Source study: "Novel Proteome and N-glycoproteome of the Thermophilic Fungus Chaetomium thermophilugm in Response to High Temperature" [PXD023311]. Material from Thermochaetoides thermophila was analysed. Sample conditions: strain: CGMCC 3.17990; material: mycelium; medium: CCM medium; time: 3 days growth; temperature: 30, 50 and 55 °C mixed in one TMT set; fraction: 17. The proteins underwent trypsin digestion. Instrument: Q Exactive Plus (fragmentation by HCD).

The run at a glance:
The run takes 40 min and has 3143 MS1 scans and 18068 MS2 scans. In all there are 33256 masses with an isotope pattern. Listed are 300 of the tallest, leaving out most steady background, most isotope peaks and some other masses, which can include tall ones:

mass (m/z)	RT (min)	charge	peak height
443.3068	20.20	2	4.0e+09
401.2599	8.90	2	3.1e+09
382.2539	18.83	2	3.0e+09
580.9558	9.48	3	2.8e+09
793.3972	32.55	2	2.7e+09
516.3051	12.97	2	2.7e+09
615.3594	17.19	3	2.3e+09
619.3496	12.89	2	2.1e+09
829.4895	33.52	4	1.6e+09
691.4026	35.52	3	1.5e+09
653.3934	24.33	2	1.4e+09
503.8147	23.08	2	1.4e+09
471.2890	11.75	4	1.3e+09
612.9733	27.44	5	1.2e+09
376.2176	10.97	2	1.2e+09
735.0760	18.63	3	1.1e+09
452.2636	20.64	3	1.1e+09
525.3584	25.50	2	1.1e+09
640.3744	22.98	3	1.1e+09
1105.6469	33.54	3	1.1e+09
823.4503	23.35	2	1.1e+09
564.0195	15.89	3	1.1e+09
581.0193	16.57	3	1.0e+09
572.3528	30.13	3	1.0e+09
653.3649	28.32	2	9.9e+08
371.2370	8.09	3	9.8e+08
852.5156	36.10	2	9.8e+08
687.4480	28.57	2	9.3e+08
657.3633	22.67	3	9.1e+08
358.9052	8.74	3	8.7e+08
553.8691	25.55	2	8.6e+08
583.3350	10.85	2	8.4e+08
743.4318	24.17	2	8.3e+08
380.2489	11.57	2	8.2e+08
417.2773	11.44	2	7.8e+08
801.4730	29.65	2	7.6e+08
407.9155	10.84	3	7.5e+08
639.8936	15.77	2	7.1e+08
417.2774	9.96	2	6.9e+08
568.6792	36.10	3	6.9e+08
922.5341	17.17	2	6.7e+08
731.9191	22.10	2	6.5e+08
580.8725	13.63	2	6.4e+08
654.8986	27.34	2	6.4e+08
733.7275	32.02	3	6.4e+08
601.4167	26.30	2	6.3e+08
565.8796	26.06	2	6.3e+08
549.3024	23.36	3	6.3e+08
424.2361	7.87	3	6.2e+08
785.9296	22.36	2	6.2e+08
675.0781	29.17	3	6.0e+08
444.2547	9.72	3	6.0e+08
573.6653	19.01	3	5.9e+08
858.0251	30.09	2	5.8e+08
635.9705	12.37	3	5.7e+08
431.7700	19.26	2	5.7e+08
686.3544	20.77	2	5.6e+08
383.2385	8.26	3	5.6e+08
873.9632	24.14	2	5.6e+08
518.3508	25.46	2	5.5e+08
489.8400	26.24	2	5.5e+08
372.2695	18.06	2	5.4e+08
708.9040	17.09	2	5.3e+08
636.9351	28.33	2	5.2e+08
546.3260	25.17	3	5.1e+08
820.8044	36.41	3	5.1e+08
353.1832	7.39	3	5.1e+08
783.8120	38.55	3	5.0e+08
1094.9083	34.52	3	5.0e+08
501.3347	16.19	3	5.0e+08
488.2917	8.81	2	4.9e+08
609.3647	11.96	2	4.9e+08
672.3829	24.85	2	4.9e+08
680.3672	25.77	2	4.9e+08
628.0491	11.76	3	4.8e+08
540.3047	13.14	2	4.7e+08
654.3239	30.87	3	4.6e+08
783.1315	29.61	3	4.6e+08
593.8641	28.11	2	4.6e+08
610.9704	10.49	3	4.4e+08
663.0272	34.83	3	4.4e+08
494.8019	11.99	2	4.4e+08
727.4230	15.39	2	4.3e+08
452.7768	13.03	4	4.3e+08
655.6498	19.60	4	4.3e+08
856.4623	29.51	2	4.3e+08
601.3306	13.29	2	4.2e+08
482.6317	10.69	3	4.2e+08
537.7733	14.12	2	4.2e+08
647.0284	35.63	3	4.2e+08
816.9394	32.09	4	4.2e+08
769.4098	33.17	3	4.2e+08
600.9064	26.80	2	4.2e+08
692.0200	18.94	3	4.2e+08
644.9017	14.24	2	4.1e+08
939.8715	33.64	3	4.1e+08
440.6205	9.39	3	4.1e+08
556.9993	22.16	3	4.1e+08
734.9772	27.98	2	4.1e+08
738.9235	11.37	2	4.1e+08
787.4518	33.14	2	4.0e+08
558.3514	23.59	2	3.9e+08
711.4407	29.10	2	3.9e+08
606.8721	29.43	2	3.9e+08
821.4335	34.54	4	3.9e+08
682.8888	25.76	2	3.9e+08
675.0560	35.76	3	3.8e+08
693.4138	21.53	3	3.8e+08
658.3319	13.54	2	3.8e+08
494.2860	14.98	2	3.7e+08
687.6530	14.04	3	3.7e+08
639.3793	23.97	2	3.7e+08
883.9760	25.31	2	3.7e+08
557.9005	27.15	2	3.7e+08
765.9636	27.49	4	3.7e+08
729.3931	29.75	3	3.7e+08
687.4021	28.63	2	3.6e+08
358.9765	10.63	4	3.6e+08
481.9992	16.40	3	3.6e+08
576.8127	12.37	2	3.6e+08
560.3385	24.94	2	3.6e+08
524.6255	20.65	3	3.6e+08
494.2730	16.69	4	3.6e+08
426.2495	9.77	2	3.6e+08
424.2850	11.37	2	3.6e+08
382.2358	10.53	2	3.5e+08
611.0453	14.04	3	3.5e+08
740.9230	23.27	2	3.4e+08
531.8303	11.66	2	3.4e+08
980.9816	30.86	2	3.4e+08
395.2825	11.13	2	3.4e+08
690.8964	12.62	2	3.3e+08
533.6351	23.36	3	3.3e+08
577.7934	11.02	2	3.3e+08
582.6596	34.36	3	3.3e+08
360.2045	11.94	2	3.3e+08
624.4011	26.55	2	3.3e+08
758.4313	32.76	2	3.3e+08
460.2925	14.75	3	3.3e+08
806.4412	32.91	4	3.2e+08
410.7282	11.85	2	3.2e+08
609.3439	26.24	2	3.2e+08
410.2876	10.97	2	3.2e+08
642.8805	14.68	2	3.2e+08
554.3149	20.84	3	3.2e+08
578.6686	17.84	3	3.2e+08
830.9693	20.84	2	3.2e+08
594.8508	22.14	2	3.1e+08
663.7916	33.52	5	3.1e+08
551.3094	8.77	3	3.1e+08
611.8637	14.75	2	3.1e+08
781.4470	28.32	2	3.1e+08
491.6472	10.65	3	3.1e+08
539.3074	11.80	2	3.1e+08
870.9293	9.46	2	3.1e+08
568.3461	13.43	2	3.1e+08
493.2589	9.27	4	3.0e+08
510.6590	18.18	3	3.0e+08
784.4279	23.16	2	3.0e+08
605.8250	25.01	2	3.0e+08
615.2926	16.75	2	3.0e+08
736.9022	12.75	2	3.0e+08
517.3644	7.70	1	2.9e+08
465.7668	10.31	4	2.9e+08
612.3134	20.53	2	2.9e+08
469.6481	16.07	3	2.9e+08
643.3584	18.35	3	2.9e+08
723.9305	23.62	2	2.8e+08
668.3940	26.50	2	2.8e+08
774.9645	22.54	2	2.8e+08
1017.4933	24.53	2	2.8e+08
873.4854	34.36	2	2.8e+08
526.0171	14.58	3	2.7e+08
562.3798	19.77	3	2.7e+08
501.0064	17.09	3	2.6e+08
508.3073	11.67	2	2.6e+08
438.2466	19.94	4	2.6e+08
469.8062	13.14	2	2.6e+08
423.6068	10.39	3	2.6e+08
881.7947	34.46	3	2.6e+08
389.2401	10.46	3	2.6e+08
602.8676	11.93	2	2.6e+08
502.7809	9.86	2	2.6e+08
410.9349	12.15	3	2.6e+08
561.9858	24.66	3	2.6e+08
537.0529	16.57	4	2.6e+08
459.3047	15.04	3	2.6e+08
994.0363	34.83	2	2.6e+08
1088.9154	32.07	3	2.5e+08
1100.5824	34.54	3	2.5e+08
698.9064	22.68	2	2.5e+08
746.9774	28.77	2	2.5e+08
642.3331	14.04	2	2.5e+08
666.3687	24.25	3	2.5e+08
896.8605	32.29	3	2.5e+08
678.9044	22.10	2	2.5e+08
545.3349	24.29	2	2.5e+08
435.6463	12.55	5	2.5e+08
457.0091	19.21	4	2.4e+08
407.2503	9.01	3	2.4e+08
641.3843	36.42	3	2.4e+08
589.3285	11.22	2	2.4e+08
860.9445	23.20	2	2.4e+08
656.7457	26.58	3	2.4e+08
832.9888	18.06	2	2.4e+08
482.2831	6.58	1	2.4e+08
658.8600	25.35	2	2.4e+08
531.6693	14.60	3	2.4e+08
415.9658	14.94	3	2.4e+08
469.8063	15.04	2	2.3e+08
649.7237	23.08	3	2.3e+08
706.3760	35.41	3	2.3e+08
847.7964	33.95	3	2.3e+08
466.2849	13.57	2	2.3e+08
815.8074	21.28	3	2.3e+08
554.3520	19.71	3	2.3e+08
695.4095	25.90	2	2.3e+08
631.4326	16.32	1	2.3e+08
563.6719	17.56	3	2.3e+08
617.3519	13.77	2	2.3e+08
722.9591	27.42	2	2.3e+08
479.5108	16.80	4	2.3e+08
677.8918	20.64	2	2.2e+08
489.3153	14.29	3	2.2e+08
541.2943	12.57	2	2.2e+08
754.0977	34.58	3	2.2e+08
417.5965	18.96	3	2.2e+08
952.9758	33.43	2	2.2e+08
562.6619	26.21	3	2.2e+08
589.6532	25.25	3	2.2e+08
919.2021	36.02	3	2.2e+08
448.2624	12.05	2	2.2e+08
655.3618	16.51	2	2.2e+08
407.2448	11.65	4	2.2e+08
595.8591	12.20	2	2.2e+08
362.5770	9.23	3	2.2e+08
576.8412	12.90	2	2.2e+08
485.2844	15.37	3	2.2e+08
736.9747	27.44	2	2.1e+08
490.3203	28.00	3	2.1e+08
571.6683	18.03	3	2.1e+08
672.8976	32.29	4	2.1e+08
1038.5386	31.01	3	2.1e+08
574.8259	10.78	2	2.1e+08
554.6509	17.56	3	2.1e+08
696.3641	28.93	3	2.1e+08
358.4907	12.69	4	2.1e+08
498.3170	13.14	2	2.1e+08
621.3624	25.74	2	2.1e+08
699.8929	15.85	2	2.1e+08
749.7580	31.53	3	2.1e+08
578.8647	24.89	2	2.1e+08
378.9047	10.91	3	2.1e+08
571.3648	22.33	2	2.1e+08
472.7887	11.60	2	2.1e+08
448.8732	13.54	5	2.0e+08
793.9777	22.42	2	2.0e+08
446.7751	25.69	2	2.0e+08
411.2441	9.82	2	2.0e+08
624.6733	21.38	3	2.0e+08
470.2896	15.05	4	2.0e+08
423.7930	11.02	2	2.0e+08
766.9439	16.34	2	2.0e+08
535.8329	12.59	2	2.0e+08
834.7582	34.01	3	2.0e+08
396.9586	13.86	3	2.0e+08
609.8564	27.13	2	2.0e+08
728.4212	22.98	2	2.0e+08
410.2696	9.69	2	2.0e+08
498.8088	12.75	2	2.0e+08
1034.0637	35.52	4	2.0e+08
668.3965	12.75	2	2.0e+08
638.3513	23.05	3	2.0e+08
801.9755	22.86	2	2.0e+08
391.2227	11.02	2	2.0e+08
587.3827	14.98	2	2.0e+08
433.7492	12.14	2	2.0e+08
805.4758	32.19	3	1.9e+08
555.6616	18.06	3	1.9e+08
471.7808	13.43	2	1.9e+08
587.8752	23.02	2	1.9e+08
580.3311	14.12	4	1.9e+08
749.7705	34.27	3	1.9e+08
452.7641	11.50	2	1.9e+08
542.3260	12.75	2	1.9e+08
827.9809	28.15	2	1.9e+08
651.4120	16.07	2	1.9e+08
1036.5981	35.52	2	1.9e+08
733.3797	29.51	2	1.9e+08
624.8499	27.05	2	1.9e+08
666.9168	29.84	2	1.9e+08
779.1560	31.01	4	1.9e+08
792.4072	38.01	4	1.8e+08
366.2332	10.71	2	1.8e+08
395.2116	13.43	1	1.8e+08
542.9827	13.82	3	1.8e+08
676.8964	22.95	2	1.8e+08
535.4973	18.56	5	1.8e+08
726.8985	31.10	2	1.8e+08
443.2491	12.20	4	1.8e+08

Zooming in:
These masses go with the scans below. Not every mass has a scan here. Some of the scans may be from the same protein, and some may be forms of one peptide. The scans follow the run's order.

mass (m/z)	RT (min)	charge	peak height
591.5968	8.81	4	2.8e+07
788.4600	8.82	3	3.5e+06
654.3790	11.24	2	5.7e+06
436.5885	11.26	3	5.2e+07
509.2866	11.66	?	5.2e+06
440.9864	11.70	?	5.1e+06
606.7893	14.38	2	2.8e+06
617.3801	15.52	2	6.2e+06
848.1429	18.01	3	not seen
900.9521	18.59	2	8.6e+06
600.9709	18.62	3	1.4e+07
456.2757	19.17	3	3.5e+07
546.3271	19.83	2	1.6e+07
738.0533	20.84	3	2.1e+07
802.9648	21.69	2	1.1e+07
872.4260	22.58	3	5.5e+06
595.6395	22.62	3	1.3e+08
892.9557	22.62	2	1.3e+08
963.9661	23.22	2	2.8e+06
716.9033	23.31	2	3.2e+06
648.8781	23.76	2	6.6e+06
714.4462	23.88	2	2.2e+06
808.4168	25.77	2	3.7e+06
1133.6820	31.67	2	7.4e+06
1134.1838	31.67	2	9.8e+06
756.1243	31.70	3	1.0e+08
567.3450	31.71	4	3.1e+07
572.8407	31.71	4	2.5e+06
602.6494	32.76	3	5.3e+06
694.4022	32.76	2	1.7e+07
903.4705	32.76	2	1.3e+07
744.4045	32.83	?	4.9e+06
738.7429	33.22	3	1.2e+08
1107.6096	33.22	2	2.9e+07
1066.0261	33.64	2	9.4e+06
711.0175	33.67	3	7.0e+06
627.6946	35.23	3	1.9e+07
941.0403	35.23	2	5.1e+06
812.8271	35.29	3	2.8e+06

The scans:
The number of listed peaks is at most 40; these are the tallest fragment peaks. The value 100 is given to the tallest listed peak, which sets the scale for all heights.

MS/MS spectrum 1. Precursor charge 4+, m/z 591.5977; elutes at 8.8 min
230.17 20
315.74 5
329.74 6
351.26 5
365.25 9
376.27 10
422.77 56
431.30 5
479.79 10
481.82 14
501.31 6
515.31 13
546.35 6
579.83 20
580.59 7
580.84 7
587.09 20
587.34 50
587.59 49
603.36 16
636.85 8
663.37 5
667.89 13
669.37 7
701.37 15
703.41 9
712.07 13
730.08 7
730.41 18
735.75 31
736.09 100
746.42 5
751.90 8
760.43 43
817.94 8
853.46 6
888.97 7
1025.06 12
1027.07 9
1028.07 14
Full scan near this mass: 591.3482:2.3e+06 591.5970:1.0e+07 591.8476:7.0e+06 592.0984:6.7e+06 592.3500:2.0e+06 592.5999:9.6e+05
Peptide matches:
1. [TMT6plex]-K[TMT6plex]AADNAENETQK[TMT6plex]K[TMT6plex] | confident
Identified fragments: intact tag 230.17; b2(2+) 329.74; b3(2+) 365.25; y1 376.27; b4(2+) 422.77; y3(2+) 431.30; b5(2+) 479.79; y4(2+) 481.82; b6(2+) 515.31; y5(2+) 546.35; b7(2+) 579.83; precursor-H2O(4+) 587.09; precursor-NH3(4+) 587.34; precursor-NH3(4+) M+1 587.59; y6(2+) 603.36; b8(2+) 636.85; b12(3+) 663.37; y7(2+) 667.89; b9(2+) 701.37; y8(2+) 703.41; b10(2+) 751.90; y9(2+) 760.43; y10(2+) 817.94; y11(2+) 853.46; y12(2+) 888.97

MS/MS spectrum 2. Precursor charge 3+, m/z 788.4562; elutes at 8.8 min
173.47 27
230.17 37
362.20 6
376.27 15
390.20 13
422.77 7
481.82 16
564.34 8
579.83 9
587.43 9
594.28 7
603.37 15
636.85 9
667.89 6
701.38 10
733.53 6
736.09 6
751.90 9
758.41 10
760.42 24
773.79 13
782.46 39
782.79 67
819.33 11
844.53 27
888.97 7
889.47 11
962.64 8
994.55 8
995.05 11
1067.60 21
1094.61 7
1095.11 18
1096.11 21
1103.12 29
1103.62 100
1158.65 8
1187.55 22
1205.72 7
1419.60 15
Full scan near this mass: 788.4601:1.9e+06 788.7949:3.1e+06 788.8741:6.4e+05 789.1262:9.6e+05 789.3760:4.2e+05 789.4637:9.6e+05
The same neutral mass as scan 1, at another charge and at about the same time. The peaks in common include that scan's b9(2+), b10(2+), y1, y4(2+), y6(2+), y7(2+), y9(2+) and y12(2+).
Peptide matches:
1. [TMT6plex]-K[TMT6plex]AADNAENETQK[TMT6plex]K[TMT6plex] | confident
Identified fragments: intact tag 230.17; y1 376.27; b4(2+) 422.77; y4(2+) 481.82; b7(2+) 579.83; b1 587.43; y6(2+) 603.37; b8(2+) 636.85; y7(2+) 667.89; b9(2+) 701.38; y2 733.53; b10(2+) 751.90; y9(2+) 760.42; precursor-H2O(3+) 782.46; precursor-NH3(3+) 782.79; b4 844.53; y12(2+) 888.97; y12(2+) M+1 889.47; y4 962.64; b12(2+) 994.55; b12(2+) M+1 995.05; b7 1158.65; y6 1205.72

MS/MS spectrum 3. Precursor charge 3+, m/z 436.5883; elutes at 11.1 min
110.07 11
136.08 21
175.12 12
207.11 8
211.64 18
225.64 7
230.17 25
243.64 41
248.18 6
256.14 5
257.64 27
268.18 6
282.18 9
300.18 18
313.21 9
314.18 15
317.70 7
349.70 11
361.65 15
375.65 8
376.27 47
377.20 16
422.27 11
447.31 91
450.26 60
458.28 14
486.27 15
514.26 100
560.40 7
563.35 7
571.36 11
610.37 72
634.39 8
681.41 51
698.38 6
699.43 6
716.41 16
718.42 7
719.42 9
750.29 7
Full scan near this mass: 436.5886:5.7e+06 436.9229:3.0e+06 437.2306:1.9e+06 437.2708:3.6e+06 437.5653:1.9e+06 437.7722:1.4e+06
Peptide matches:
1. [TMT6plex]-M[Oxidation]HLAYAK[TMT6plex] | confident
Identified fragments: H immonium 110.07; Y immonium 136.08; intact tag 230.17; b2(2+) 257.64; b3(2+) 314.18; b4(2+) 349.70; y1 376.27; b1 377.20; y2 447.31; b2-CH4SO 450.26; a2 486.27; b2 514.26; b3-CH4SO 563.35; y3 610.37; b4-CH4SO 634.39; y4 681.41; b4 698.38

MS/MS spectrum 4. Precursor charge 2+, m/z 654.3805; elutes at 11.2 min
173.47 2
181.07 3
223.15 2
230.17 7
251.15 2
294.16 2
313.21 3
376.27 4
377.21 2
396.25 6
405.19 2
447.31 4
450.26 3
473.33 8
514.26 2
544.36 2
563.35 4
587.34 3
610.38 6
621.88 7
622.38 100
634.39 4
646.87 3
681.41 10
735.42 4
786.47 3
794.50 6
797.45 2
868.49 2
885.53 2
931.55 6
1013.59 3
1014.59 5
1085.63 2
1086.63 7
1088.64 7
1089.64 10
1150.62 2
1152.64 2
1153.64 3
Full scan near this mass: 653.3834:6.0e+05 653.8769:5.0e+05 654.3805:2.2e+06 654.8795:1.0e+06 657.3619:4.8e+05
Same neutral mass as scan 3, at another charge and at about the same time. Recurring here: scan 3's b1, b2, y1, y2, y3 and y4.
Peptide matches:
1. [TMT6plex]-M[Oxidation]HLAYAK[TMT6plex] | confident
Identified fragments: intact tag 230.17; y1 376.27; b1 377.21; y2 447.31; b2-CH4SO 450.26; b2 514.26; b3-CH4SO 563.35; y3 610.38; precursor-CH4SO(2+) 622.38; b4-CH4SO 634.39; y4 681.41; y5 794.50; b5-CH4SO 797.45; b6-CH4SO 868.49; y6 931.55

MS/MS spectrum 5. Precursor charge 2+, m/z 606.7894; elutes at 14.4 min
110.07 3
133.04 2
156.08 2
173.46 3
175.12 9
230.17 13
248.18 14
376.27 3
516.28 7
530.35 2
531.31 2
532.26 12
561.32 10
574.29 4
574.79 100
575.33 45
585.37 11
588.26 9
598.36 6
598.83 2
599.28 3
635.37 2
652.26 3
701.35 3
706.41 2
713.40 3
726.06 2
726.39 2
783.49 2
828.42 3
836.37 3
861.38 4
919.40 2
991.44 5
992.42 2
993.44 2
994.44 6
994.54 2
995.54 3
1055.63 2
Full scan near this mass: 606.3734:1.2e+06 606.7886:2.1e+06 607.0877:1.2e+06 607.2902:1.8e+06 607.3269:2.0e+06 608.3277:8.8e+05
Peptide matches:
1. [TMT6plex]-M[Oxidation]C[Carbamidomethyl]DIC[Carbamidomethyl]IR | probable
Identified fragments: C(cam) immonium 133.04; y1 175.12; intact tag 230.17; y4 561.32; precursor-CH4SO(2+) 574.79; b3-CH4SO 588.26; b3 652.26; b4-CH4SO 701.35; y6 836.37; b5-CH4SO 861.38

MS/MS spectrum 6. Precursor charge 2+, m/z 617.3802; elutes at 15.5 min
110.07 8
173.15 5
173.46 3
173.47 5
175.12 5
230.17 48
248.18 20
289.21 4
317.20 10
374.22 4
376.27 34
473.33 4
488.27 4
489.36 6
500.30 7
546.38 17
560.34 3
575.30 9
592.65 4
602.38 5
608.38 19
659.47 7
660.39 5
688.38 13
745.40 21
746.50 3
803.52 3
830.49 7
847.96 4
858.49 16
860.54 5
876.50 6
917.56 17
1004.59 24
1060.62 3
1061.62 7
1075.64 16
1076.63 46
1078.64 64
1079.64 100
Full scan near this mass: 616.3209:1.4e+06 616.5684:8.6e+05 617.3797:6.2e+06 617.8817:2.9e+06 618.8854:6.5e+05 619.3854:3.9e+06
Peptide matches:
1. [TMT6plex]-GSGQVSLK[TMT6plex] | possible
Identified fragments: intact tag 230.17; b2 374.22; y1 376.27; y2 489.36; precursor-H2O(2+) 608.38; b6 745.40; y5 803.52; a7 830.49; b7 858.49; y6 860.54

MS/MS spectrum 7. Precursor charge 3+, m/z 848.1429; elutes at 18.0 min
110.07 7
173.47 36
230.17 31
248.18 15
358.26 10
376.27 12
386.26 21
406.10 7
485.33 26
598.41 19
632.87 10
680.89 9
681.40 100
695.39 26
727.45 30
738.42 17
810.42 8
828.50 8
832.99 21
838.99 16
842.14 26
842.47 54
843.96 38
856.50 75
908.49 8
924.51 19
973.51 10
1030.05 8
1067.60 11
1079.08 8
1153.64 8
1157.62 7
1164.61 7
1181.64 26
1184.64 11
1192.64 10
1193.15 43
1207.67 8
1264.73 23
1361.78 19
Peptide matches:
1. [TMT6plex]-GVVIEEPNNPPK[TMT6plex]DSMTK[TMT6plex] | confident
Identified fragments: intact tag 230.17; a2 358.26; y1 376.27; b2 386.26; b3 485.33; b4 598.41; y7(2+) 632.87; y8(2+) 681.40; y4 695.39; b5 727.45; y9(2+) 738.42; y5 810.42; a6 828.50; precursor-H2O(3+) 842.14; precursor-NH3(3+) 842.47; y11(2+) 843.96; b6 856.50; y12(2+) 908.49; b13(2+) 924.51; b8 1067.60; y15(2+) 1079.08; a9 1153.64; b9-NH3 1164.61; b9 1181.64; y7 1264.73; y8 1361.78

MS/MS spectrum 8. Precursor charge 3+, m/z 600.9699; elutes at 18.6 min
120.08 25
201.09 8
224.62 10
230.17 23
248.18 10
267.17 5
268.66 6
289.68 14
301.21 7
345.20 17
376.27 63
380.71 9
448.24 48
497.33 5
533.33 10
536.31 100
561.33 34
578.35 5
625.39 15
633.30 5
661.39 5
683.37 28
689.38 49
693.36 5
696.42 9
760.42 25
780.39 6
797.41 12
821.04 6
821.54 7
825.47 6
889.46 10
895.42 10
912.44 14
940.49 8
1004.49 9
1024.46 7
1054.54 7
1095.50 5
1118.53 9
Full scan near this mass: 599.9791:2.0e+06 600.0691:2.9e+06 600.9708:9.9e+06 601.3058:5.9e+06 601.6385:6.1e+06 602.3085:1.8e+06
Peptide matches:
1. [TMT6plex]-AM[Oxidation]LQAEDNFC[Carbamidomethyl]K[TMT6plex] | confident
Identified fragments: F immonium 120.08; internal AE 201.09; intact tag 230.17; y2(2+) 268.66; b1 301.21; y1 376.27; b2 448.24; b3-CH4SO 497.33; a3 533.33; y2 536.31; b3 561.33; b4-CH4SO 625.39; a4 661.39; y3 683.37; b4 689.38; b5-CH4SO 696.42; b5 760.42; y4-NH3 780.39; y4 797.41; b6-CH4SO 825.47; b6 889.46; y5-NH3 895.42; y5 912.44; b7-CH4SO 940.49; b7 1004.49; y6-NH3 1024.46; b8-CH4SO 1054.54; y7-NH3 1095.50; b8 1118.53

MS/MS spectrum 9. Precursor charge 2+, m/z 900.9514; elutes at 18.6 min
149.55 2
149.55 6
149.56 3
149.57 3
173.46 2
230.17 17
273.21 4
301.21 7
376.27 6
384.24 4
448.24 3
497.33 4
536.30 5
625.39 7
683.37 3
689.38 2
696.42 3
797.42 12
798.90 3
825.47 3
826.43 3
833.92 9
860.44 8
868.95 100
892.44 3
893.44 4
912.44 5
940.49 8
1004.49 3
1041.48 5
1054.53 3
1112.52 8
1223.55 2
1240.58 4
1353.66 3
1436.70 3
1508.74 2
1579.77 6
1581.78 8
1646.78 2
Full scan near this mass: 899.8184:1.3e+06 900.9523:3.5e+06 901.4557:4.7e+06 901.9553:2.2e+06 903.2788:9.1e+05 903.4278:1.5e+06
Same neutral mass as scan 8, in a different charge state and at about the same time. Shared peaks include that scan's b2, b4, b7, y1, y2, y3, y4 and y5.
Peptide matches:
1. [TMT6plex]-AM[Oxidation]LQAEDNFC[Carbamidomethyl]K[TMT6plex] | confident
Identified fragments: intact tag 230.17; a1 273.21; b1 301.21; y1 376.27; b2-CH4SO 384.24; b2 448.24; b3-CH4SO 497.33; y2 536.30; b4-CH4SO 625.39; y3 683.37; b4 689.38; b5-CH4SO 696.42; y4 797.42; b6-CH4SO 825.47; precursor-CH4SO(2+) 868.95; precursor-NH3(2+) 892.44; y5 912.44; b7-CH4SO 940.49; b7 1004.49; y6 1041.48; b8-CH4SO 1054.53; y7 1112.52; y8-NH3 1223.55; y8 1240.58; y9 1353.66; y10-CH4SO 1436.70

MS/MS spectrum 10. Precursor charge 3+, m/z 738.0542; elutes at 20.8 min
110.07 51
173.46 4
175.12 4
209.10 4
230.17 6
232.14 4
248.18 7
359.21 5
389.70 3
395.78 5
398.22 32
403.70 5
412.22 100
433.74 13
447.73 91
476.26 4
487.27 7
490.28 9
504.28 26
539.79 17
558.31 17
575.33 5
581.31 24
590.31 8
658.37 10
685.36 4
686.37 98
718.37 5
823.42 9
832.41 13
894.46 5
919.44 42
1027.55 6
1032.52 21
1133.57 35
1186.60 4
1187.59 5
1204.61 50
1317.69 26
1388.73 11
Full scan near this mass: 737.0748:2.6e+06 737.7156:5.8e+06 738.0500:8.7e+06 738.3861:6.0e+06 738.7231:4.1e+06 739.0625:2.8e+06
Peptide matches:
1. [TMT6plex]-EQAQHAIATLSNQNLMGR picked at isotope +1 | confident
Identified fragments: H immonium 110.07; y1 175.12; internal HA 209.10; intact tag 230.17; y2 232.14; b1 359.21; b5-NH3(2+) 403.70; b5(2+) 412.22; b6(2+) 447.73; y4 476.26; b2 487.27; b7(2+) 504.28; b8(2+) 539.79; b3 558.31; b9-H2O(2+) 581.31; y5 590.31; a4 658.37; b4 686.37; y6 718.37; b5 823.42; y7 832.41; b6 894.46; y8 919.44; y9 1032.52; y10 1133.57; y11-H2O 1186.60; y11-NH3 1187.59; y11 1204.61; y12 1317.69; y13 1388.73

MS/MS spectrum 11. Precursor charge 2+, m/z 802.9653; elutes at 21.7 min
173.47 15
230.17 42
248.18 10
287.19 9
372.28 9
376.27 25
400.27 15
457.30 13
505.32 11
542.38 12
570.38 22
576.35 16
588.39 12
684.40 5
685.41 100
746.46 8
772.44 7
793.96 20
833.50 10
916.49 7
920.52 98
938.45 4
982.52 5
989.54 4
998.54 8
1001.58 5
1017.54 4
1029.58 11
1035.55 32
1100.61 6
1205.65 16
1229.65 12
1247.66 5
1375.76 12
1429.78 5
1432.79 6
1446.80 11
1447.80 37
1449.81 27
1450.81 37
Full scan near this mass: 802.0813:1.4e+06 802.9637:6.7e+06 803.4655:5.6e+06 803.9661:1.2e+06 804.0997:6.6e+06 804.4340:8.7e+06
Peptide matches: unassigned

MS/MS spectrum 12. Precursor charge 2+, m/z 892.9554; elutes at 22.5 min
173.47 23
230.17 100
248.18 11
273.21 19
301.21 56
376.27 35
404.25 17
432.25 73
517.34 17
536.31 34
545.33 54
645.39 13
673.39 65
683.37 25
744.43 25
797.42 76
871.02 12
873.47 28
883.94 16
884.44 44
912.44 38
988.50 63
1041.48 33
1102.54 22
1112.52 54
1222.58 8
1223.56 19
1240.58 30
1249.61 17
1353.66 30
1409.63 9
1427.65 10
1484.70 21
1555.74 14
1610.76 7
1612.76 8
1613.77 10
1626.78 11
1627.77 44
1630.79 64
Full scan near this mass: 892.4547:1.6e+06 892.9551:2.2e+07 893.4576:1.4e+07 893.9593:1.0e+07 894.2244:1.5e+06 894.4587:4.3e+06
Relative to scan 8, this peptide measures about 15.99 Da lighter. Shared peaks include that scan's b1, y1, y2, y3, y4 and y5. Shifted by that mass: scan 8's b2 to 432.25, b3 to 545.33, b4 to 673.39, b5 to 744.43, b6 to 873.47.
Peptide matches:
1. [TMT6plex]-AMLQAEDNFC[Carbamidomethyl]K[TMT6plex] | confident
Identified fragments: intact tag 230.17; a1 273.21; b1 301.21; y1 376.27; a2 404.25; b2 432.25; a3 517.34; y2 536.31; b3 545.33; a4 645.39; b4 673.39; y3 683.37; b5 744.43; y4 797.42; b6 873.47; precursor-NH3(2+) 884.44; y5 912.44; b7 988.50; y6 1041.48; b8 1102.54; y7 1112.52; y8-H2O 1222.58; y8-NH3 1223.56; y8 1240.58; b9 1249.61; y9 1353.66; b10 1409.63; y10 1484.70

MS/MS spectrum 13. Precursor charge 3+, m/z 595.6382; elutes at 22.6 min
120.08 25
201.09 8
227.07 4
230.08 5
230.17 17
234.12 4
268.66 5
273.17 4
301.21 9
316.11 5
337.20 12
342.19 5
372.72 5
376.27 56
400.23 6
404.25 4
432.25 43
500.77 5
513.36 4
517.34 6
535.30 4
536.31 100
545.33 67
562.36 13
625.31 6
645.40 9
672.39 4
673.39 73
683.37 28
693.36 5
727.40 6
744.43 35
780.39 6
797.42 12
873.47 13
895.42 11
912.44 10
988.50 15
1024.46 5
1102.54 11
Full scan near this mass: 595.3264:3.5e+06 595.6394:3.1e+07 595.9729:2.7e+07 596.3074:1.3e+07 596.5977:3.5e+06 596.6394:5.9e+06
Same neutral mass as scan 12, at another charge and at about the same time. The peaks in common include scan 12's b6, b7, b8, y1, y2, y3, y4 and y5.
Peptide matches:
1. [TMT6plex]-AMLQAEDNFC[Carbamidomethyl]K[TMT6plex] | confident
Identified fragments: F immonium 120.08; internal AE 201.09; internal DN 230.08; intact tag 230.17; y2(2+) 268.66; b1 301.21; internal AED 316.11; y3(2+) 342.19; y1 376.27; a2 404.25; b2 432.25; a3 517.34; y2 536.31; b3 545.33; a4 645.40; b4 673.39; y3 683.37; b5-NH3 727.40; b5 744.43; y4-NH3 780.39; y4 797.42; b6 873.47; y5-NH3 895.42; y5 912.44; b7 988.50; y6-NH3 1024.46; b8 1102.54

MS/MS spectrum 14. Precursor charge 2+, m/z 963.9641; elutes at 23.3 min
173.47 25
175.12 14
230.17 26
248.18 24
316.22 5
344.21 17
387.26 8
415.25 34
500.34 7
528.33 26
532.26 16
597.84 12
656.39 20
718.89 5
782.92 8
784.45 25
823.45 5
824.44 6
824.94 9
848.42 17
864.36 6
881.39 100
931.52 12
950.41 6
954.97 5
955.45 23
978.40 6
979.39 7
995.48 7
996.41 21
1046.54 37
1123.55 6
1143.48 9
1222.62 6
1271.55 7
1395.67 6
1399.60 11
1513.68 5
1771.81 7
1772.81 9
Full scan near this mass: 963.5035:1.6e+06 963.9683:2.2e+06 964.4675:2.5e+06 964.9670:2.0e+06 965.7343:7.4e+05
Peptide matches:
1. [TMT6plex]-NAIQQFN[Deamidated]GYEWNGR | confident
Identified fragments: y1 175.12; intact tag 230.17; a1 316.22; b1 344.21; a2 387.26; b2 415.25; a3 500.34; b3 528.33; y4 532.26; b4 656.39; b5 784.45; y7-NH3 864.36; y7 881.39; b6 931.52; precursor-H2O(2+) 954.97; precursor-NH3(2+) 955.45; y8-H2O 978.40; y8-NH3 979.39; y8 996.41; b7 1046.54; y9 1143.48; y10 1271.55; b10 1395.67; y11 1399.60

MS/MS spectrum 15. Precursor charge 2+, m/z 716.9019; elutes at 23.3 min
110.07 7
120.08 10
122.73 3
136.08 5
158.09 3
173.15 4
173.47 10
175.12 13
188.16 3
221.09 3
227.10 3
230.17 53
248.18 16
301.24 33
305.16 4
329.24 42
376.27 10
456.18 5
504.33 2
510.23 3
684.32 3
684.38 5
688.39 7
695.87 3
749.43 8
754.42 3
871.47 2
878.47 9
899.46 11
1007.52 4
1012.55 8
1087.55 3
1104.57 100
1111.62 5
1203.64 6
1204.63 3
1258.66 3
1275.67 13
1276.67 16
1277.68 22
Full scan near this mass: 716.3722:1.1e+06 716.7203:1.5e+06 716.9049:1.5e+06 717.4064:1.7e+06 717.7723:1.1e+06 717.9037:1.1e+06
Peptide matches:
1. [TMT6plex]-VPEESQLVFR | confident
Identified fragments: F immonium 120.08; y1-NH3 158.09; y1 175.12; internal PE 227.10; intact tag 230.17; a1 301.24; y2-NH3 305.16; b1 329.24; internal PEESQL 684.32; b4 684.38; y6 749.43; a6 871.47; y7 878.47; b6 899.46; y8 1007.52; b7 1012.55; y9-NH3 1087.55; y9 1104.57; b8 1111.62

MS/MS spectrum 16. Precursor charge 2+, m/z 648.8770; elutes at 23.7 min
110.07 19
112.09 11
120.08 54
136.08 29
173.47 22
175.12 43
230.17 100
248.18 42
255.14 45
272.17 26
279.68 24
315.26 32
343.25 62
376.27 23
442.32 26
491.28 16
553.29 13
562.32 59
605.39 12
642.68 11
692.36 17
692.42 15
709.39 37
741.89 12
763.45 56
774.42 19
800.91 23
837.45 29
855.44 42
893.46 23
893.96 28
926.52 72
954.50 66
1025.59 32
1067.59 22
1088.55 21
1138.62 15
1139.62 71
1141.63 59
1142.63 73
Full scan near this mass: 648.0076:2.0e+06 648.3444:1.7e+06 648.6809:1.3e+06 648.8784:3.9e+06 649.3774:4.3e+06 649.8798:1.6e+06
Peptide matches:
1. [TMT6plex]-LVYSAYVPR | confident
Identified fragments: R-NH3 immonium 112.09; Y immonium 136.08; y1 175.12; intact tag 230.17; y2-NH3 255.14; y2 272.17; a1 315.26; b1 343.25; b2 442.32; b3 605.39; b4 692.42; b5 763.45; y7 855.44; b6 926.52; y8 954.50; b7 1025.59

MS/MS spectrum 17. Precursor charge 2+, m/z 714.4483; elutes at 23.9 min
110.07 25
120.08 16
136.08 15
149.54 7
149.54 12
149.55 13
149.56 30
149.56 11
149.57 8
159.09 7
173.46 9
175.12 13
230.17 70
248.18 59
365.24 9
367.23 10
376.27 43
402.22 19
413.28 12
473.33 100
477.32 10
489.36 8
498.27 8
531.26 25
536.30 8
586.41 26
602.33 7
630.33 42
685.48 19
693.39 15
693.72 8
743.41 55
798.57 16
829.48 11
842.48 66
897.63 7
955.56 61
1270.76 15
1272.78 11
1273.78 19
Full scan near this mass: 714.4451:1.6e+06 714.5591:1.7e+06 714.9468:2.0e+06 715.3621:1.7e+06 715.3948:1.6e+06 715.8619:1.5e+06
Peptide matches:
1. [TMT6plex]-GDEVIVLPK[TMT6plex] | confident
Identified fragments: intact tag 230.17; y1 376.27; b2 402.22; y2 473.33; b3 531.26; y3 586.41; a4 602.33; b4 630.33; y4 685.48; b5 743.41; y5 798.57; b6 842.48; y6 897.63; b7 955.56

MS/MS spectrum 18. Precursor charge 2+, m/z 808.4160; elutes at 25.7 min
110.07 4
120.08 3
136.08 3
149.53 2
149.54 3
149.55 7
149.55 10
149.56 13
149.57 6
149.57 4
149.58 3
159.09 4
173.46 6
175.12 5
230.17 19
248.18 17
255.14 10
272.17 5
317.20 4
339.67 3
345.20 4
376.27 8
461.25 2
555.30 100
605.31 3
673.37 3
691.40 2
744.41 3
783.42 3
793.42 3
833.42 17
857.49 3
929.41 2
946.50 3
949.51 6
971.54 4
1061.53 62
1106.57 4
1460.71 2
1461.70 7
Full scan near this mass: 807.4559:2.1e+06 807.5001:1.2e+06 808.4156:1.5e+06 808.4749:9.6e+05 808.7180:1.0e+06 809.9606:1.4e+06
Peptide matches:
1. [TMT6plex]-SGSGSLDLDPWPR | confident
Identified fragments: W immonium 159.09; y1 175.12; intact tag 230.17; y2-NH3 255.14; y2 272.17; b1 317.20; b3 461.25; y4 555.30; b5 605.31; y6 783.42; b7 833.42; b8 946.50; b9 1061.53

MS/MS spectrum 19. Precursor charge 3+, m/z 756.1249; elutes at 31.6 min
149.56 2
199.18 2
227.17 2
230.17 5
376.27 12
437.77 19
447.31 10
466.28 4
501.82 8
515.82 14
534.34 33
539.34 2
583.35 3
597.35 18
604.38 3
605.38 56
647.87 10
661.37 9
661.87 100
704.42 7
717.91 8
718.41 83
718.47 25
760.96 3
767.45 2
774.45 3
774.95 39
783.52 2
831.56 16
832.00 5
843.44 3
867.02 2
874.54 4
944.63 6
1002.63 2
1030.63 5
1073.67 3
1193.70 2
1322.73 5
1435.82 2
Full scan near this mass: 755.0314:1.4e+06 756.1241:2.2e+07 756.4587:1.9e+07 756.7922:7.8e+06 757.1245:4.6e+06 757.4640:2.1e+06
Peptide matches:
1. [TMT6plex]-K[TMT6plex]TADGVYELLIASAK[TMT6plex] | confident
Identified fragments: internal LL-CO 199.18; internal LL 227.17; intact tag 230.17; y1 376.27; b4(2+) 437.77; y2 447.31; b5(2+) 466.28; b6(2+) 515.82; y3 534.34; b7(2+) 597.35; y4 605.38; b8(2+) 661.87; b9(2+) 718.41; y5 718.47; b10(2+) 774.95; b12(2+) 867.02; b4 874.54; y7 944.63; a6 1002.63; b6 1030.63; y8 1073.67; b7 1193.70; b8 1322.73; b9 1435.82

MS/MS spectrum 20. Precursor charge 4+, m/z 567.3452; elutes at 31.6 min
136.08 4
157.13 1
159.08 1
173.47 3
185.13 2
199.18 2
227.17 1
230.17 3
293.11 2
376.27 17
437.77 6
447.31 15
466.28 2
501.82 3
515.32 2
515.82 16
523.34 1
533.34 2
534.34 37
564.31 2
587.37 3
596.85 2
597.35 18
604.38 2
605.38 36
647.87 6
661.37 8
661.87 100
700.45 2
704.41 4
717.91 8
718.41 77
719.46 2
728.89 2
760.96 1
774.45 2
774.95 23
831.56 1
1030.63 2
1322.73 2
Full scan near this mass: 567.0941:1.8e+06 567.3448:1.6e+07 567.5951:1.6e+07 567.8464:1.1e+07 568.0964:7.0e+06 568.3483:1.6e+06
The same neutral mass as scan 19, in a different charge state and at about the same time. The peaks in common include that scan's b8, b8(2+), b9(2+), b10(2+), y1, y2, y3 and y4.
Peptide matches:
1. [TMT6plex]-K[TMT6plex]TADGVYELLIASAK[TMT6plex] | confident
Identified fragments: Y immonium 136.08; internal IA-CO 157.13; internal AS 159.08; internal IA 185.13; internal LL-CO 199.18; internal LL 227.17; intact tag 230.17; internal YE 293.11; y1 376.27; b4(2+) 437.77; y2 447.31; b5(2+) 466.28; b6(2+) 515.82; y3 534.34; y4-H2O 587.37; b7(2+) 597.35; y4 605.38; b8(2+) 661.87; y5-H2O 700.45; b9(2+) 718.41; b10(2+) 774.95; y6 831.56; b6 1030.63; b8 1322.73

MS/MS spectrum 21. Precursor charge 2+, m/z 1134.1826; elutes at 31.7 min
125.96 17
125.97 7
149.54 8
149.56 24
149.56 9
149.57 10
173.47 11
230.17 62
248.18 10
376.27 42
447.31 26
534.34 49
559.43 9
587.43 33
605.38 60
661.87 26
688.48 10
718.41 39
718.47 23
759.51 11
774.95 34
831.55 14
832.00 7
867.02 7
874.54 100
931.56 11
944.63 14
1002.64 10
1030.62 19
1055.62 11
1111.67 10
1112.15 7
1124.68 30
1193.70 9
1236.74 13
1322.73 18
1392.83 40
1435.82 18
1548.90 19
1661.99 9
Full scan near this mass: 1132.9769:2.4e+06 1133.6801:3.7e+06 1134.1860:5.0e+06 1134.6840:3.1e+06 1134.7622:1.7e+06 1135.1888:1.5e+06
Peptide matches:
1. [TMT6plex]-K[TMT6plex]TADGVYELLIASAK[TMT6plex] picked at isotope +1 | confident
Identified fragments: intact tag 230.17; y1 376.27; y2 447.31; y3 534.34; a1 559.43; b1 587.43; y4 605.38; b8(2+) 661.87; b2 688.48; b9(2+) 718.41; y5 718.47; b3 759.51; b10(2+) 774.95; y6 831.55; b12(2+) 867.02; b4 874.54; b5 931.56; y7 944.63; a6 1002.64; b6 1030.62; precursor-H2O(2+) 1124.68; b7 1193.70; y9 1236.74; b8 1322.73; y11 1392.83; b9 1435.82; b10 1548.90; b11 1661.99

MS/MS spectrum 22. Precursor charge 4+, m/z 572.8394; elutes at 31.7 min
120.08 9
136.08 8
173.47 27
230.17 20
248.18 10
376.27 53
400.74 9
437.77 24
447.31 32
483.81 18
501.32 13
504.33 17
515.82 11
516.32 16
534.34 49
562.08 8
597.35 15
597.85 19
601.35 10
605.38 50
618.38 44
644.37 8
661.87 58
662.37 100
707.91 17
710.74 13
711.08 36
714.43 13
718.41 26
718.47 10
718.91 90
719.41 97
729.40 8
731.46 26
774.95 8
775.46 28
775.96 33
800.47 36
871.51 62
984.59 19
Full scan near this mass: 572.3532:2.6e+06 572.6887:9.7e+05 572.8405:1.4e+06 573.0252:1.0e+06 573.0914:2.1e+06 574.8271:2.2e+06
Peptide matches: unknown

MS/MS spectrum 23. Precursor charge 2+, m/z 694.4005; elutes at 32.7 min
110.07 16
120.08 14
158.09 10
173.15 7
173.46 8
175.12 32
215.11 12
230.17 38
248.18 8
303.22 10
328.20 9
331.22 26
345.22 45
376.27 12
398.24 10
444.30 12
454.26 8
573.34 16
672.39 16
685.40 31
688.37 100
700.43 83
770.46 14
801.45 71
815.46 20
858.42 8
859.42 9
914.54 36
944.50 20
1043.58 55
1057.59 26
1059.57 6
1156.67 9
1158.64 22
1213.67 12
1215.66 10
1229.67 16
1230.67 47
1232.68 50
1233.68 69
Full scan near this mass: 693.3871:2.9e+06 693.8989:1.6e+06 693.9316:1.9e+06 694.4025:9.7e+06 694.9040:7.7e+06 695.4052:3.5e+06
Peptide matches:
1. [TMT6plex]-TLEDLIELGR | confident
Identified fragments: y1-NH3 158.09; y1 175.12; y2-NH3 215.11; intact tag 230.17; a1 303.22; y3-NH3 328.20; b1 331.22; y3 345.22; b2 444.30; b3 573.34; precursor-H2O(2+) 685.40; b4 688.37; y6 700.43; b5 801.45; y7 815.46; b6 914.54; y8 944.50; b7 1043.58; y9 1057.59; b8 1156.67

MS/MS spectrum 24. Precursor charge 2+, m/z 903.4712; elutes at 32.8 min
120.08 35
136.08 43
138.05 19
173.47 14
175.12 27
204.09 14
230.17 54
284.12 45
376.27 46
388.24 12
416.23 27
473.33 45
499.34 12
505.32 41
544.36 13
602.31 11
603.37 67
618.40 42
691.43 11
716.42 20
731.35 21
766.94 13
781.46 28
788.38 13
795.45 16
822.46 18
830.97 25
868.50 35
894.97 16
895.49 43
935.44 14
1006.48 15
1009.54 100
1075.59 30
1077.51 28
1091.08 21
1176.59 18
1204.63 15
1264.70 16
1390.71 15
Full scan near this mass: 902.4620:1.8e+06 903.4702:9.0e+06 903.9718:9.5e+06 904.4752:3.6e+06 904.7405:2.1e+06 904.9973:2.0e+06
Peptide matches:
1. [TMT6plex]-GEWEGFAAVVNLER | confident
Identified fragments: F immonium 120.08; y1 175.12; intact tag 230.17; a2 388.24; b2 416.23; b3 602.31; b4 731.35; b5 788.38; b6 935.44; b7 1006.48; y10 1075.59; b8 1077.51; b9 1176.59; y11 1204.63; y12 1390.71

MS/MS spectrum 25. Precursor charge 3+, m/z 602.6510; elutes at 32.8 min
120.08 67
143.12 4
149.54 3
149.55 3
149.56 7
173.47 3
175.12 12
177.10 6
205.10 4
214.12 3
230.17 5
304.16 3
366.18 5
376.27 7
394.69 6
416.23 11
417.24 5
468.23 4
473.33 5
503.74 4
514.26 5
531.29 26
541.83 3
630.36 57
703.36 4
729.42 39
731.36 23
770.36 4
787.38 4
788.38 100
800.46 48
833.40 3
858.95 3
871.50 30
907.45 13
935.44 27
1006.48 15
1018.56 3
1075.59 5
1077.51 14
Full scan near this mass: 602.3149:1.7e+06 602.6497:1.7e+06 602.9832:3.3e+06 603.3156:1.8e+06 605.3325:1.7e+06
Same neutral mass as scan 24, in a different charge state and at about the same time. The peaks in common include scan 24's b2, b4, b5, b6, b7, b8, y1 and y10.
Peptide matches:
1. [TMT6plex]-GEWEGFAAVVNLER | confident
Identified fragments: F immonium 120.08; y1 175.12; internal GF-CO 177.10; internal GF 205.10; internal VN 214.12; intact tag 230.17; y2 304.16; b2 416.23; y3 417.24; y4-NH3 514.26; y4 531.29; y5 630.36; a4 703.36; y6 729.42; b4 731.36; b5-H2O 770.36; b5 788.38; y7 800.46; y8 871.50; a6 907.45; b6 935.44; b7 1006.48; y9 1018.56; y10 1075.59; b8 1077.51

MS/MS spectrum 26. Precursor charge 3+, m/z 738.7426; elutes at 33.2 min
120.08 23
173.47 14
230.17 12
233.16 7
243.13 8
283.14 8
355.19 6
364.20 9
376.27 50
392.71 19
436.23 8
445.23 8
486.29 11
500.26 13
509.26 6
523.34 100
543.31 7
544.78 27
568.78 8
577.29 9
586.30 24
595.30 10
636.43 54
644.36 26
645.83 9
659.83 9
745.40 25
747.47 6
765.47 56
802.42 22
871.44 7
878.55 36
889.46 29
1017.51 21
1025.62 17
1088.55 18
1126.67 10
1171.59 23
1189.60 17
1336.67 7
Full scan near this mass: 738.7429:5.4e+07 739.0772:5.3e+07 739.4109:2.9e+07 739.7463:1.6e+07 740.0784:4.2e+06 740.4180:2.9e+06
Peptide matches:
1. [TMT6plex]-GAQGTTGSQATFLELFK[TMT6plex] | confident
Identified fragments: F immonium 120.08; intact tag 230.17; internal LE 243.13; y1 376.27; b3 486.29; y2 523.34; b4 543.31; y3 636.43; b5 644.36; b6 745.40; y4 765.47; b7 802.42; b8-H2O 871.44; y5 878.55; b8 889.46; b9 1017.51; y6 1025.62; b10 1088.55; y7 1126.67; b11-H2O 1171.59; b11 1189.60; b12 1336.67

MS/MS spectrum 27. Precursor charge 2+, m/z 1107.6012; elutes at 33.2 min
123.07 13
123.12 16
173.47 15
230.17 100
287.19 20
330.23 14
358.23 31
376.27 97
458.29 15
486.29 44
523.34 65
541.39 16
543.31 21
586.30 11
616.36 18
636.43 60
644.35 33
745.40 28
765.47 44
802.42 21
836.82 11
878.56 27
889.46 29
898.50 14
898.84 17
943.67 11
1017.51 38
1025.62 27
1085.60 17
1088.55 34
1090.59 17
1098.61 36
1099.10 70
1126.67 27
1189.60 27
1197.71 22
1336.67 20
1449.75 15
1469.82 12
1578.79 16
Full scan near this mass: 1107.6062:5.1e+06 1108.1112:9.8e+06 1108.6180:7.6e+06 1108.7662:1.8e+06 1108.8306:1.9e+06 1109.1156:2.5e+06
Same neutral mass as scan 26, at another charge and at about the same time. Recurring here: that scan's b12, y1, y2, y3, y4, y5, y6 and y7.
Peptide matches:
1. [TMT6plex]-GAQGTTGSQATFLELFK[TMT6plex] | probable
Identified fragments: intact tag 230.17; b1 287.19; a2 330.23; b2 358.23; y1 376.27; a3 458.29; b3 486.29; y2 523.34; b4 543.31; a5 616.36; y3 636.43; b5 644.35; b6 745.40; y4 765.47; b7 802.42; y5 878.56; b8 889.46; b9 1017.51; y6 1025.62; b10 1088.55; precursor-H2O(2+) 1098.61; precursor-NH3(2+) 1099.10; y7 1126.67; b11 1189.60; y8 1197.71; b12 1336.67; b13 1449.75; y11 1469.82; b14 1578.79

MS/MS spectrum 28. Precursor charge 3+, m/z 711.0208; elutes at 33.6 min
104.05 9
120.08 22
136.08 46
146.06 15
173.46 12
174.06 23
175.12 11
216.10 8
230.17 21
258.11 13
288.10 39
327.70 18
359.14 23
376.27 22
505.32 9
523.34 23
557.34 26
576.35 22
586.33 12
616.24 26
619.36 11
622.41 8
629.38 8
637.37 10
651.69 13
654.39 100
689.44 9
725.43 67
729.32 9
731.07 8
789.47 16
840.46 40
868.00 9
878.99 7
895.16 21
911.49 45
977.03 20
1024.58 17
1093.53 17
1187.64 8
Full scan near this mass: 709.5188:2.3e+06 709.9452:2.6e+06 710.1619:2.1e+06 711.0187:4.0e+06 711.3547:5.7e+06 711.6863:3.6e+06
Peptide matches:
1. [Acetyl]-MNAQELSQYLADAPPSVVR | confident
Identified fragments: M immonium 104.05; Y immonium 136.08; a1 146.06; b1 174.06; y1 175.12; internal SQ 216.10; internal QE 258.11; b2 288.10; y6(2+) 327.70; b3 359.14; y5 557.34; b5 616.24; y6-NH3 637.37; y6 654.39; y7 725.43; b6 729.32; y8 840.46; y9 911.49; y10 1024.58; y11 1187.64

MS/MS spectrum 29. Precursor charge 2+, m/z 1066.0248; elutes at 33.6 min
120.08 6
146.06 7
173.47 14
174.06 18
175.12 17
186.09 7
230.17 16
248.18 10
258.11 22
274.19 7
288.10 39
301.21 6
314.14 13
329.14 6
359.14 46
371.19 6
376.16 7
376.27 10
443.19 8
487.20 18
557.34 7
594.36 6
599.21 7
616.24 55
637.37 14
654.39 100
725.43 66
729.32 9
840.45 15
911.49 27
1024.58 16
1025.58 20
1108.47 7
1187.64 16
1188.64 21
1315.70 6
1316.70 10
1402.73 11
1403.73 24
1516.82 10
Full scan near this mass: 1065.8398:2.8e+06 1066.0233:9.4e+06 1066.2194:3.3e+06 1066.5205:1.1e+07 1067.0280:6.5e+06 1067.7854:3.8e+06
Same neutral mass as scan 28, in a different charge state and at about the same time. The peaks in common include scan 28's y1, y5, y6, y7, y8, y9, y10 and y11.
Peptide matches:
1. [Acetyl]-MNAQELSQYLADAPPSVVR | confident
Identified fragments: a1 146.06; b1 174.06; y1 175.12; internal NA 186.09; internal QE 258.11; y2 274.19; b2 288.10; internal NAQ 314.14; internal AQE 329.14; b3 359.14; internal QEL 371.19; internal NAQE 443.19; b4 487.20; y5 557.34; b5-NH3 599.21; b5 616.24; y6-NH3 637.37; y6 654.39; y7 725.43; b6 729.32; y8 840.45; y9 911.49; y10 1024.58; y10 M+1 1025.58; y11 1187.64; y11 M+1 1188.64; y12 1315.70; y13 1402.73

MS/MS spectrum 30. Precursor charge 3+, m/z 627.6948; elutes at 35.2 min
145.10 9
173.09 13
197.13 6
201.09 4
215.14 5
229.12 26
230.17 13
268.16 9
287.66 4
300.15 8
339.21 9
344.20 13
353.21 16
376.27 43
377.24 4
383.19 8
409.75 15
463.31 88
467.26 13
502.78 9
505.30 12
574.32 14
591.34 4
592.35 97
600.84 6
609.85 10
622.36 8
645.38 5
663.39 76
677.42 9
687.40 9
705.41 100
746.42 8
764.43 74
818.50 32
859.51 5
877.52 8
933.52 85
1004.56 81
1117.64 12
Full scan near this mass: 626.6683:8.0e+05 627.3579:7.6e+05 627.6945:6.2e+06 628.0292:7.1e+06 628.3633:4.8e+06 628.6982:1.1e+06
Peptide matches:
1. [TMT6plex]-FQSIIDALTAESK[TMT6plex] | confident
Identified fragments: internal TA-CO 145.10; internal TA 173.09; internal LT-H2O 197.13; internal AE 201.09; internal LT 215.14; internal ID 229.12; intact tag 230.17; internal IDA 300.15; y1 376.27; b1 377.24; y2 463.31; b2 505.30; b3-H2O 574.32; y3 592.35; y10(2+) 645.38; y4 663.39; a4 677.42; b4-H2O 687.40; b4 705.41; y5-H2O 746.42; y5 764.43; b5 818.50; y6-H2O 859.51; y6 877.52; b6 933.52; b7 1004.56; b8 1117.64

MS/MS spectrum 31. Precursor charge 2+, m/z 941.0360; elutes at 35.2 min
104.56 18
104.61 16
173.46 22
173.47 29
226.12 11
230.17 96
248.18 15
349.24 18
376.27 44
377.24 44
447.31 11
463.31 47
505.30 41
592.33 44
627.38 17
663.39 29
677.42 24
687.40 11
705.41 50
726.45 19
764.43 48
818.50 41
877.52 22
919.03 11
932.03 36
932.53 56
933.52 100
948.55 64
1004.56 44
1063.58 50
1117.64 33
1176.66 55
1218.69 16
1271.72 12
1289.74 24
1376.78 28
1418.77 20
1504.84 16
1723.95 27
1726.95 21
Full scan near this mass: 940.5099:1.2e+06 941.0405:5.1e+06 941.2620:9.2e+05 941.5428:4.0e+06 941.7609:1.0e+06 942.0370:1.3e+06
Same neutral mass as scan 30, at another charge and at about the same time. Recurring here: that scan's b6, b7, b8, y1, y2, y4, y5 and y6.
Peptide matches:
1. [TMT6plex]-FQSIIDALTAESK[TMT6plex] | confident
Identified fragments: intact tag 230.17; a1 349.24; y1 376.27; b1 377.24; y2 463.31; b2 505.30; b3 592.33; y4 663.39; a4 677.42; b4-H2O 687.40; b4 705.41; y5 764.43; b5 818.50; y6 877.52; precursor-H2O(2+) 932.03; precursor-NH3(2+) 932.53; b6 933.52; y7 948.55; b7 1004.56; y8 1063.58; b8 1117.64; y9 1176.66; b9 1218.69; b10-H2O 1271.72; y11 1376.78; b11 1418.77; y12 1504.84

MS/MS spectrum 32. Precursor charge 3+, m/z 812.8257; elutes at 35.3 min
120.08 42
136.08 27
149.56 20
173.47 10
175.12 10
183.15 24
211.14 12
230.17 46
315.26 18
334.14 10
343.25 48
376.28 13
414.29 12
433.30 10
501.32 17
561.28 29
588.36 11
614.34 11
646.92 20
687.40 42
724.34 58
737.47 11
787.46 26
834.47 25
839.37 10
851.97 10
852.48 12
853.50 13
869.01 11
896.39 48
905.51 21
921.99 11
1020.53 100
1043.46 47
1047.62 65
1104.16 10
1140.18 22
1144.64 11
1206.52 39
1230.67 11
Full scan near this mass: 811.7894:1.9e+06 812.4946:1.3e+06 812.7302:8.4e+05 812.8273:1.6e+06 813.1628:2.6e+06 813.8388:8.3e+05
Peptide matches:
1. [TMT6plex]-LPFLLESDIE[Carbamidomethyl]LFK[TMT6plex]K[TMT6plex] | unlikely
Identified fragments: F immonium 120.08; intact tag 230.17; a1 315.26; b1 343.25; y1 376.28; y6(2+) 646.92; y10(2+) 869.01; y13(2+) 1047.62; b8 1144.64

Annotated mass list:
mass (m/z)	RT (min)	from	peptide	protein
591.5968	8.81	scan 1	[TMT6plex]-K[TMT6plex]AADNAENETQK[TMT6plex]K[TMT6plex]	Dipeptidyl peptidase 3 (G0S0D1)
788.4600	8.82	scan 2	[TMT6plex]-K[TMT6plex]AADNAENETQK[TMT6plex]K[TMT6plex]	Dipeptidyl peptidase 3 (G0S0D1)
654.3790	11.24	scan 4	[TMT6plex]-M[Oxidation]HLAYAK[TMT6plex]	Dipeptidyl peptidase 3 (G0S0D1)
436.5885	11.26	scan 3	[TMT6plex]-M[Oxidation]HLAYAK[TMT6plex]	Dipeptidyl peptidase 3 (G0S0D1)
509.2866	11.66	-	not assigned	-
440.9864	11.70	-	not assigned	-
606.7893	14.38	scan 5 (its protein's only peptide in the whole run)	[TMT6plex]-M[Oxidation]C[Carbamidomethyl]DIC[Carbamidomethyl]IR	RING-type E3 ubiquitin transferase (G0RXT5) (rests on one peptide)
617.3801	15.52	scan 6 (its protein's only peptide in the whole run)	[TMT6plex]-GSGQVSLK[TMT6plex] (only a guess)	Methyltransferase type 11 domain-containing protein (G0RY59), if the peptide is right (rests on one peptide)
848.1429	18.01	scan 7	[TMT6plex]-GVVIEEPNNPPK[TMT6plex]DSMTK[TMT6plex]	SWR1-complex protein 3 domain-containing protein (G0S2Q0)
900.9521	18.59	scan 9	[TMT6plex]-AM[Oxidation]LQAEDNFC[Carbamidomethyl]K[TMT6plex]	Dipeptidyl peptidase 3 (G0S0D1)
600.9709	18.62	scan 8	[TMT6plex]-AM[Oxidation]LQAEDNFC[Carbamidomethyl]K[TMT6plex]	Dipeptidyl peptidase 3 (G0S0D1)
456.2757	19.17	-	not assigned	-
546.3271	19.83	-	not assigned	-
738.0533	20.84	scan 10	[TMT6plex]-EQAQHAIATLSNQNLMGR picked at isotope +1	RRM domain-containing protein (G0SB16)
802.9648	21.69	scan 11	not assigned	-
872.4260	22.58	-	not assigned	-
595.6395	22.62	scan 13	[TMT6plex]-AMLQAEDNFC[Carbamidomethyl]K[TMT6plex]	Dipeptidyl peptidase 3 (G0S0D1)
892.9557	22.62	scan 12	[TMT6plex]-AMLQAEDNFC[Carbamidomethyl]K[TMT6plex]	Dipeptidyl peptidase 3 (G0S0D1)
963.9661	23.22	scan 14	[TMT6plex]-NAIQQFN[Deamidated]GYEWNGR	RRM domain-containing protein (G0SB16)
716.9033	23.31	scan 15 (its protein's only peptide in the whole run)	[TMT6plex]-VPEESQLVFR	Ribosomal RNA-processing protein (G0SG51) (rests on one peptide)
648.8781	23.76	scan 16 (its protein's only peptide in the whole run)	[TMT6plex]-LVYSAYVPR	cnxH (rests on one peptide)
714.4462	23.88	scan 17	[TMT6plex]-GDEVIVLPK[TMT6plex]	Phenylacetyl-CoA ligase-like protein (G0RZZ9)
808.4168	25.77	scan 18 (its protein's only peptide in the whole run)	[TMT6plex]-SGSGSLDLDPWPR	Acid phosphatase-like protein (G0SFT1) (rests on one peptide)
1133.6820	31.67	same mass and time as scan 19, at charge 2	[TMT6plex]-K[TMT6plex]TADGVYELLIASAK[TMT6plex]	Dipeptidyl peptidase 3 (G0S0D1)
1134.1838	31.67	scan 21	[TMT6plex]-K[TMT6plex]TADGVYELLIASAK[TMT6plex] picked at isotope +1	Dipeptidyl peptidase 3 (G0S0D1)
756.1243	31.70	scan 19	[TMT6plex]-K[TMT6plex]TADGVYELLIASAK[TMT6plex]	Dipeptidyl peptidase 3 (G0S0D1)
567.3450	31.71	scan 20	[TMT6plex]-K[TMT6plex]TADGVYELLIASAK[TMT6plex]	Dipeptidyl peptidase 3 (G0S0D1)
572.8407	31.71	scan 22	not assigned	-
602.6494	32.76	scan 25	[TMT6plex]-GEWEGFAAVVNLER	Dipeptidyl peptidase 3 (G0S0D1)
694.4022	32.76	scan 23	[TMT6plex]-TLEDLIELGR	Phenylacetyl-CoA ligase-like protein (G0RZZ9)
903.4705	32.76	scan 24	[TMT6plex]-GEWEGFAAVVNLER	Dipeptidyl peptidase 3 (G0S0D1)
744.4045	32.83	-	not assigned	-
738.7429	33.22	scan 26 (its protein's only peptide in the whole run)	[TMT6plex]-GAQGTTGSQATFLELFK[TMT6plex]	Adenylosuccinate lyase (G0S543) (rests on one peptide)
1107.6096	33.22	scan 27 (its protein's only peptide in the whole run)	[TMT6plex]-GAQGTTGSQATFLELFK[TMT6plex]	Adenylosuccinate lyase (G0S543) (rests on one peptide)
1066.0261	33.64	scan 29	[Acetyl]-MNAQELSQYLADAPPSVVR	Dipeptidyl peptidase 3 (G0S0D1)
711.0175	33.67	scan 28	[Acetyl]-MNAQELSQYLADAPPSVVR	Dipeptidyl peptidase 3 (G0S0D1)
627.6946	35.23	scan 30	[TMT6plex]-FQSIIDALTAESK[TMT6plex]	SWR1-complex protein 3 domain-containing protein (G0S2Q0)
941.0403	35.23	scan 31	[TMT6plex]-FQSIIDALTAESK[TMT6plex]	SWR1-complex protein 3 domain-containing protein (G0S2Q0)
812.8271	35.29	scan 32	[TMT6plex]-LPFLLESDIE[Carbamidomethyl]LFK[TMT6plex]K[TMT6plex] (only a guess)	Dipeptidyl peptidase 3 (G0S0D1), if the peptide is right

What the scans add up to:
- Scans 1, 2, 3, 4, 8, 9, 12, 13, 19, 20, 21, 24, 25, 28 and 29: 6 peptides of Dipeptidyl peptidase 3 (CTHT_0009590, G0S0D1, Chaetomium thermophilum). These scans cover residues 1-19, 201-215, 263-282, 325-338 and 582-592 of its 717 residues. Scan 32 may belong here too.
- Scans 7, 30 and 31: 2 peptides of SWR1-complex protein 3 domain-containing protein (CTHT_0018040, G0S2Q0, Chaetomium thermophilum). These scans cover residues 123-139 and 381-393 of its 780 residues.
- Scans 10 and 14: 2 peptides of RRM domain-containing protein (CTHT_0048550, G0SB16, Chaetomium thermophilum). These scans cover residues 298-315 and 418-431 of its 614 residues.
- Scans 17 and 23: 2 peptides of Phenylacetyl-CoA ligase-like protein (CTHT_0008210, G0RZZ9, Chaetomium thermophilum). These scans cover residues 173-182 and 272-280 of its 577 residues.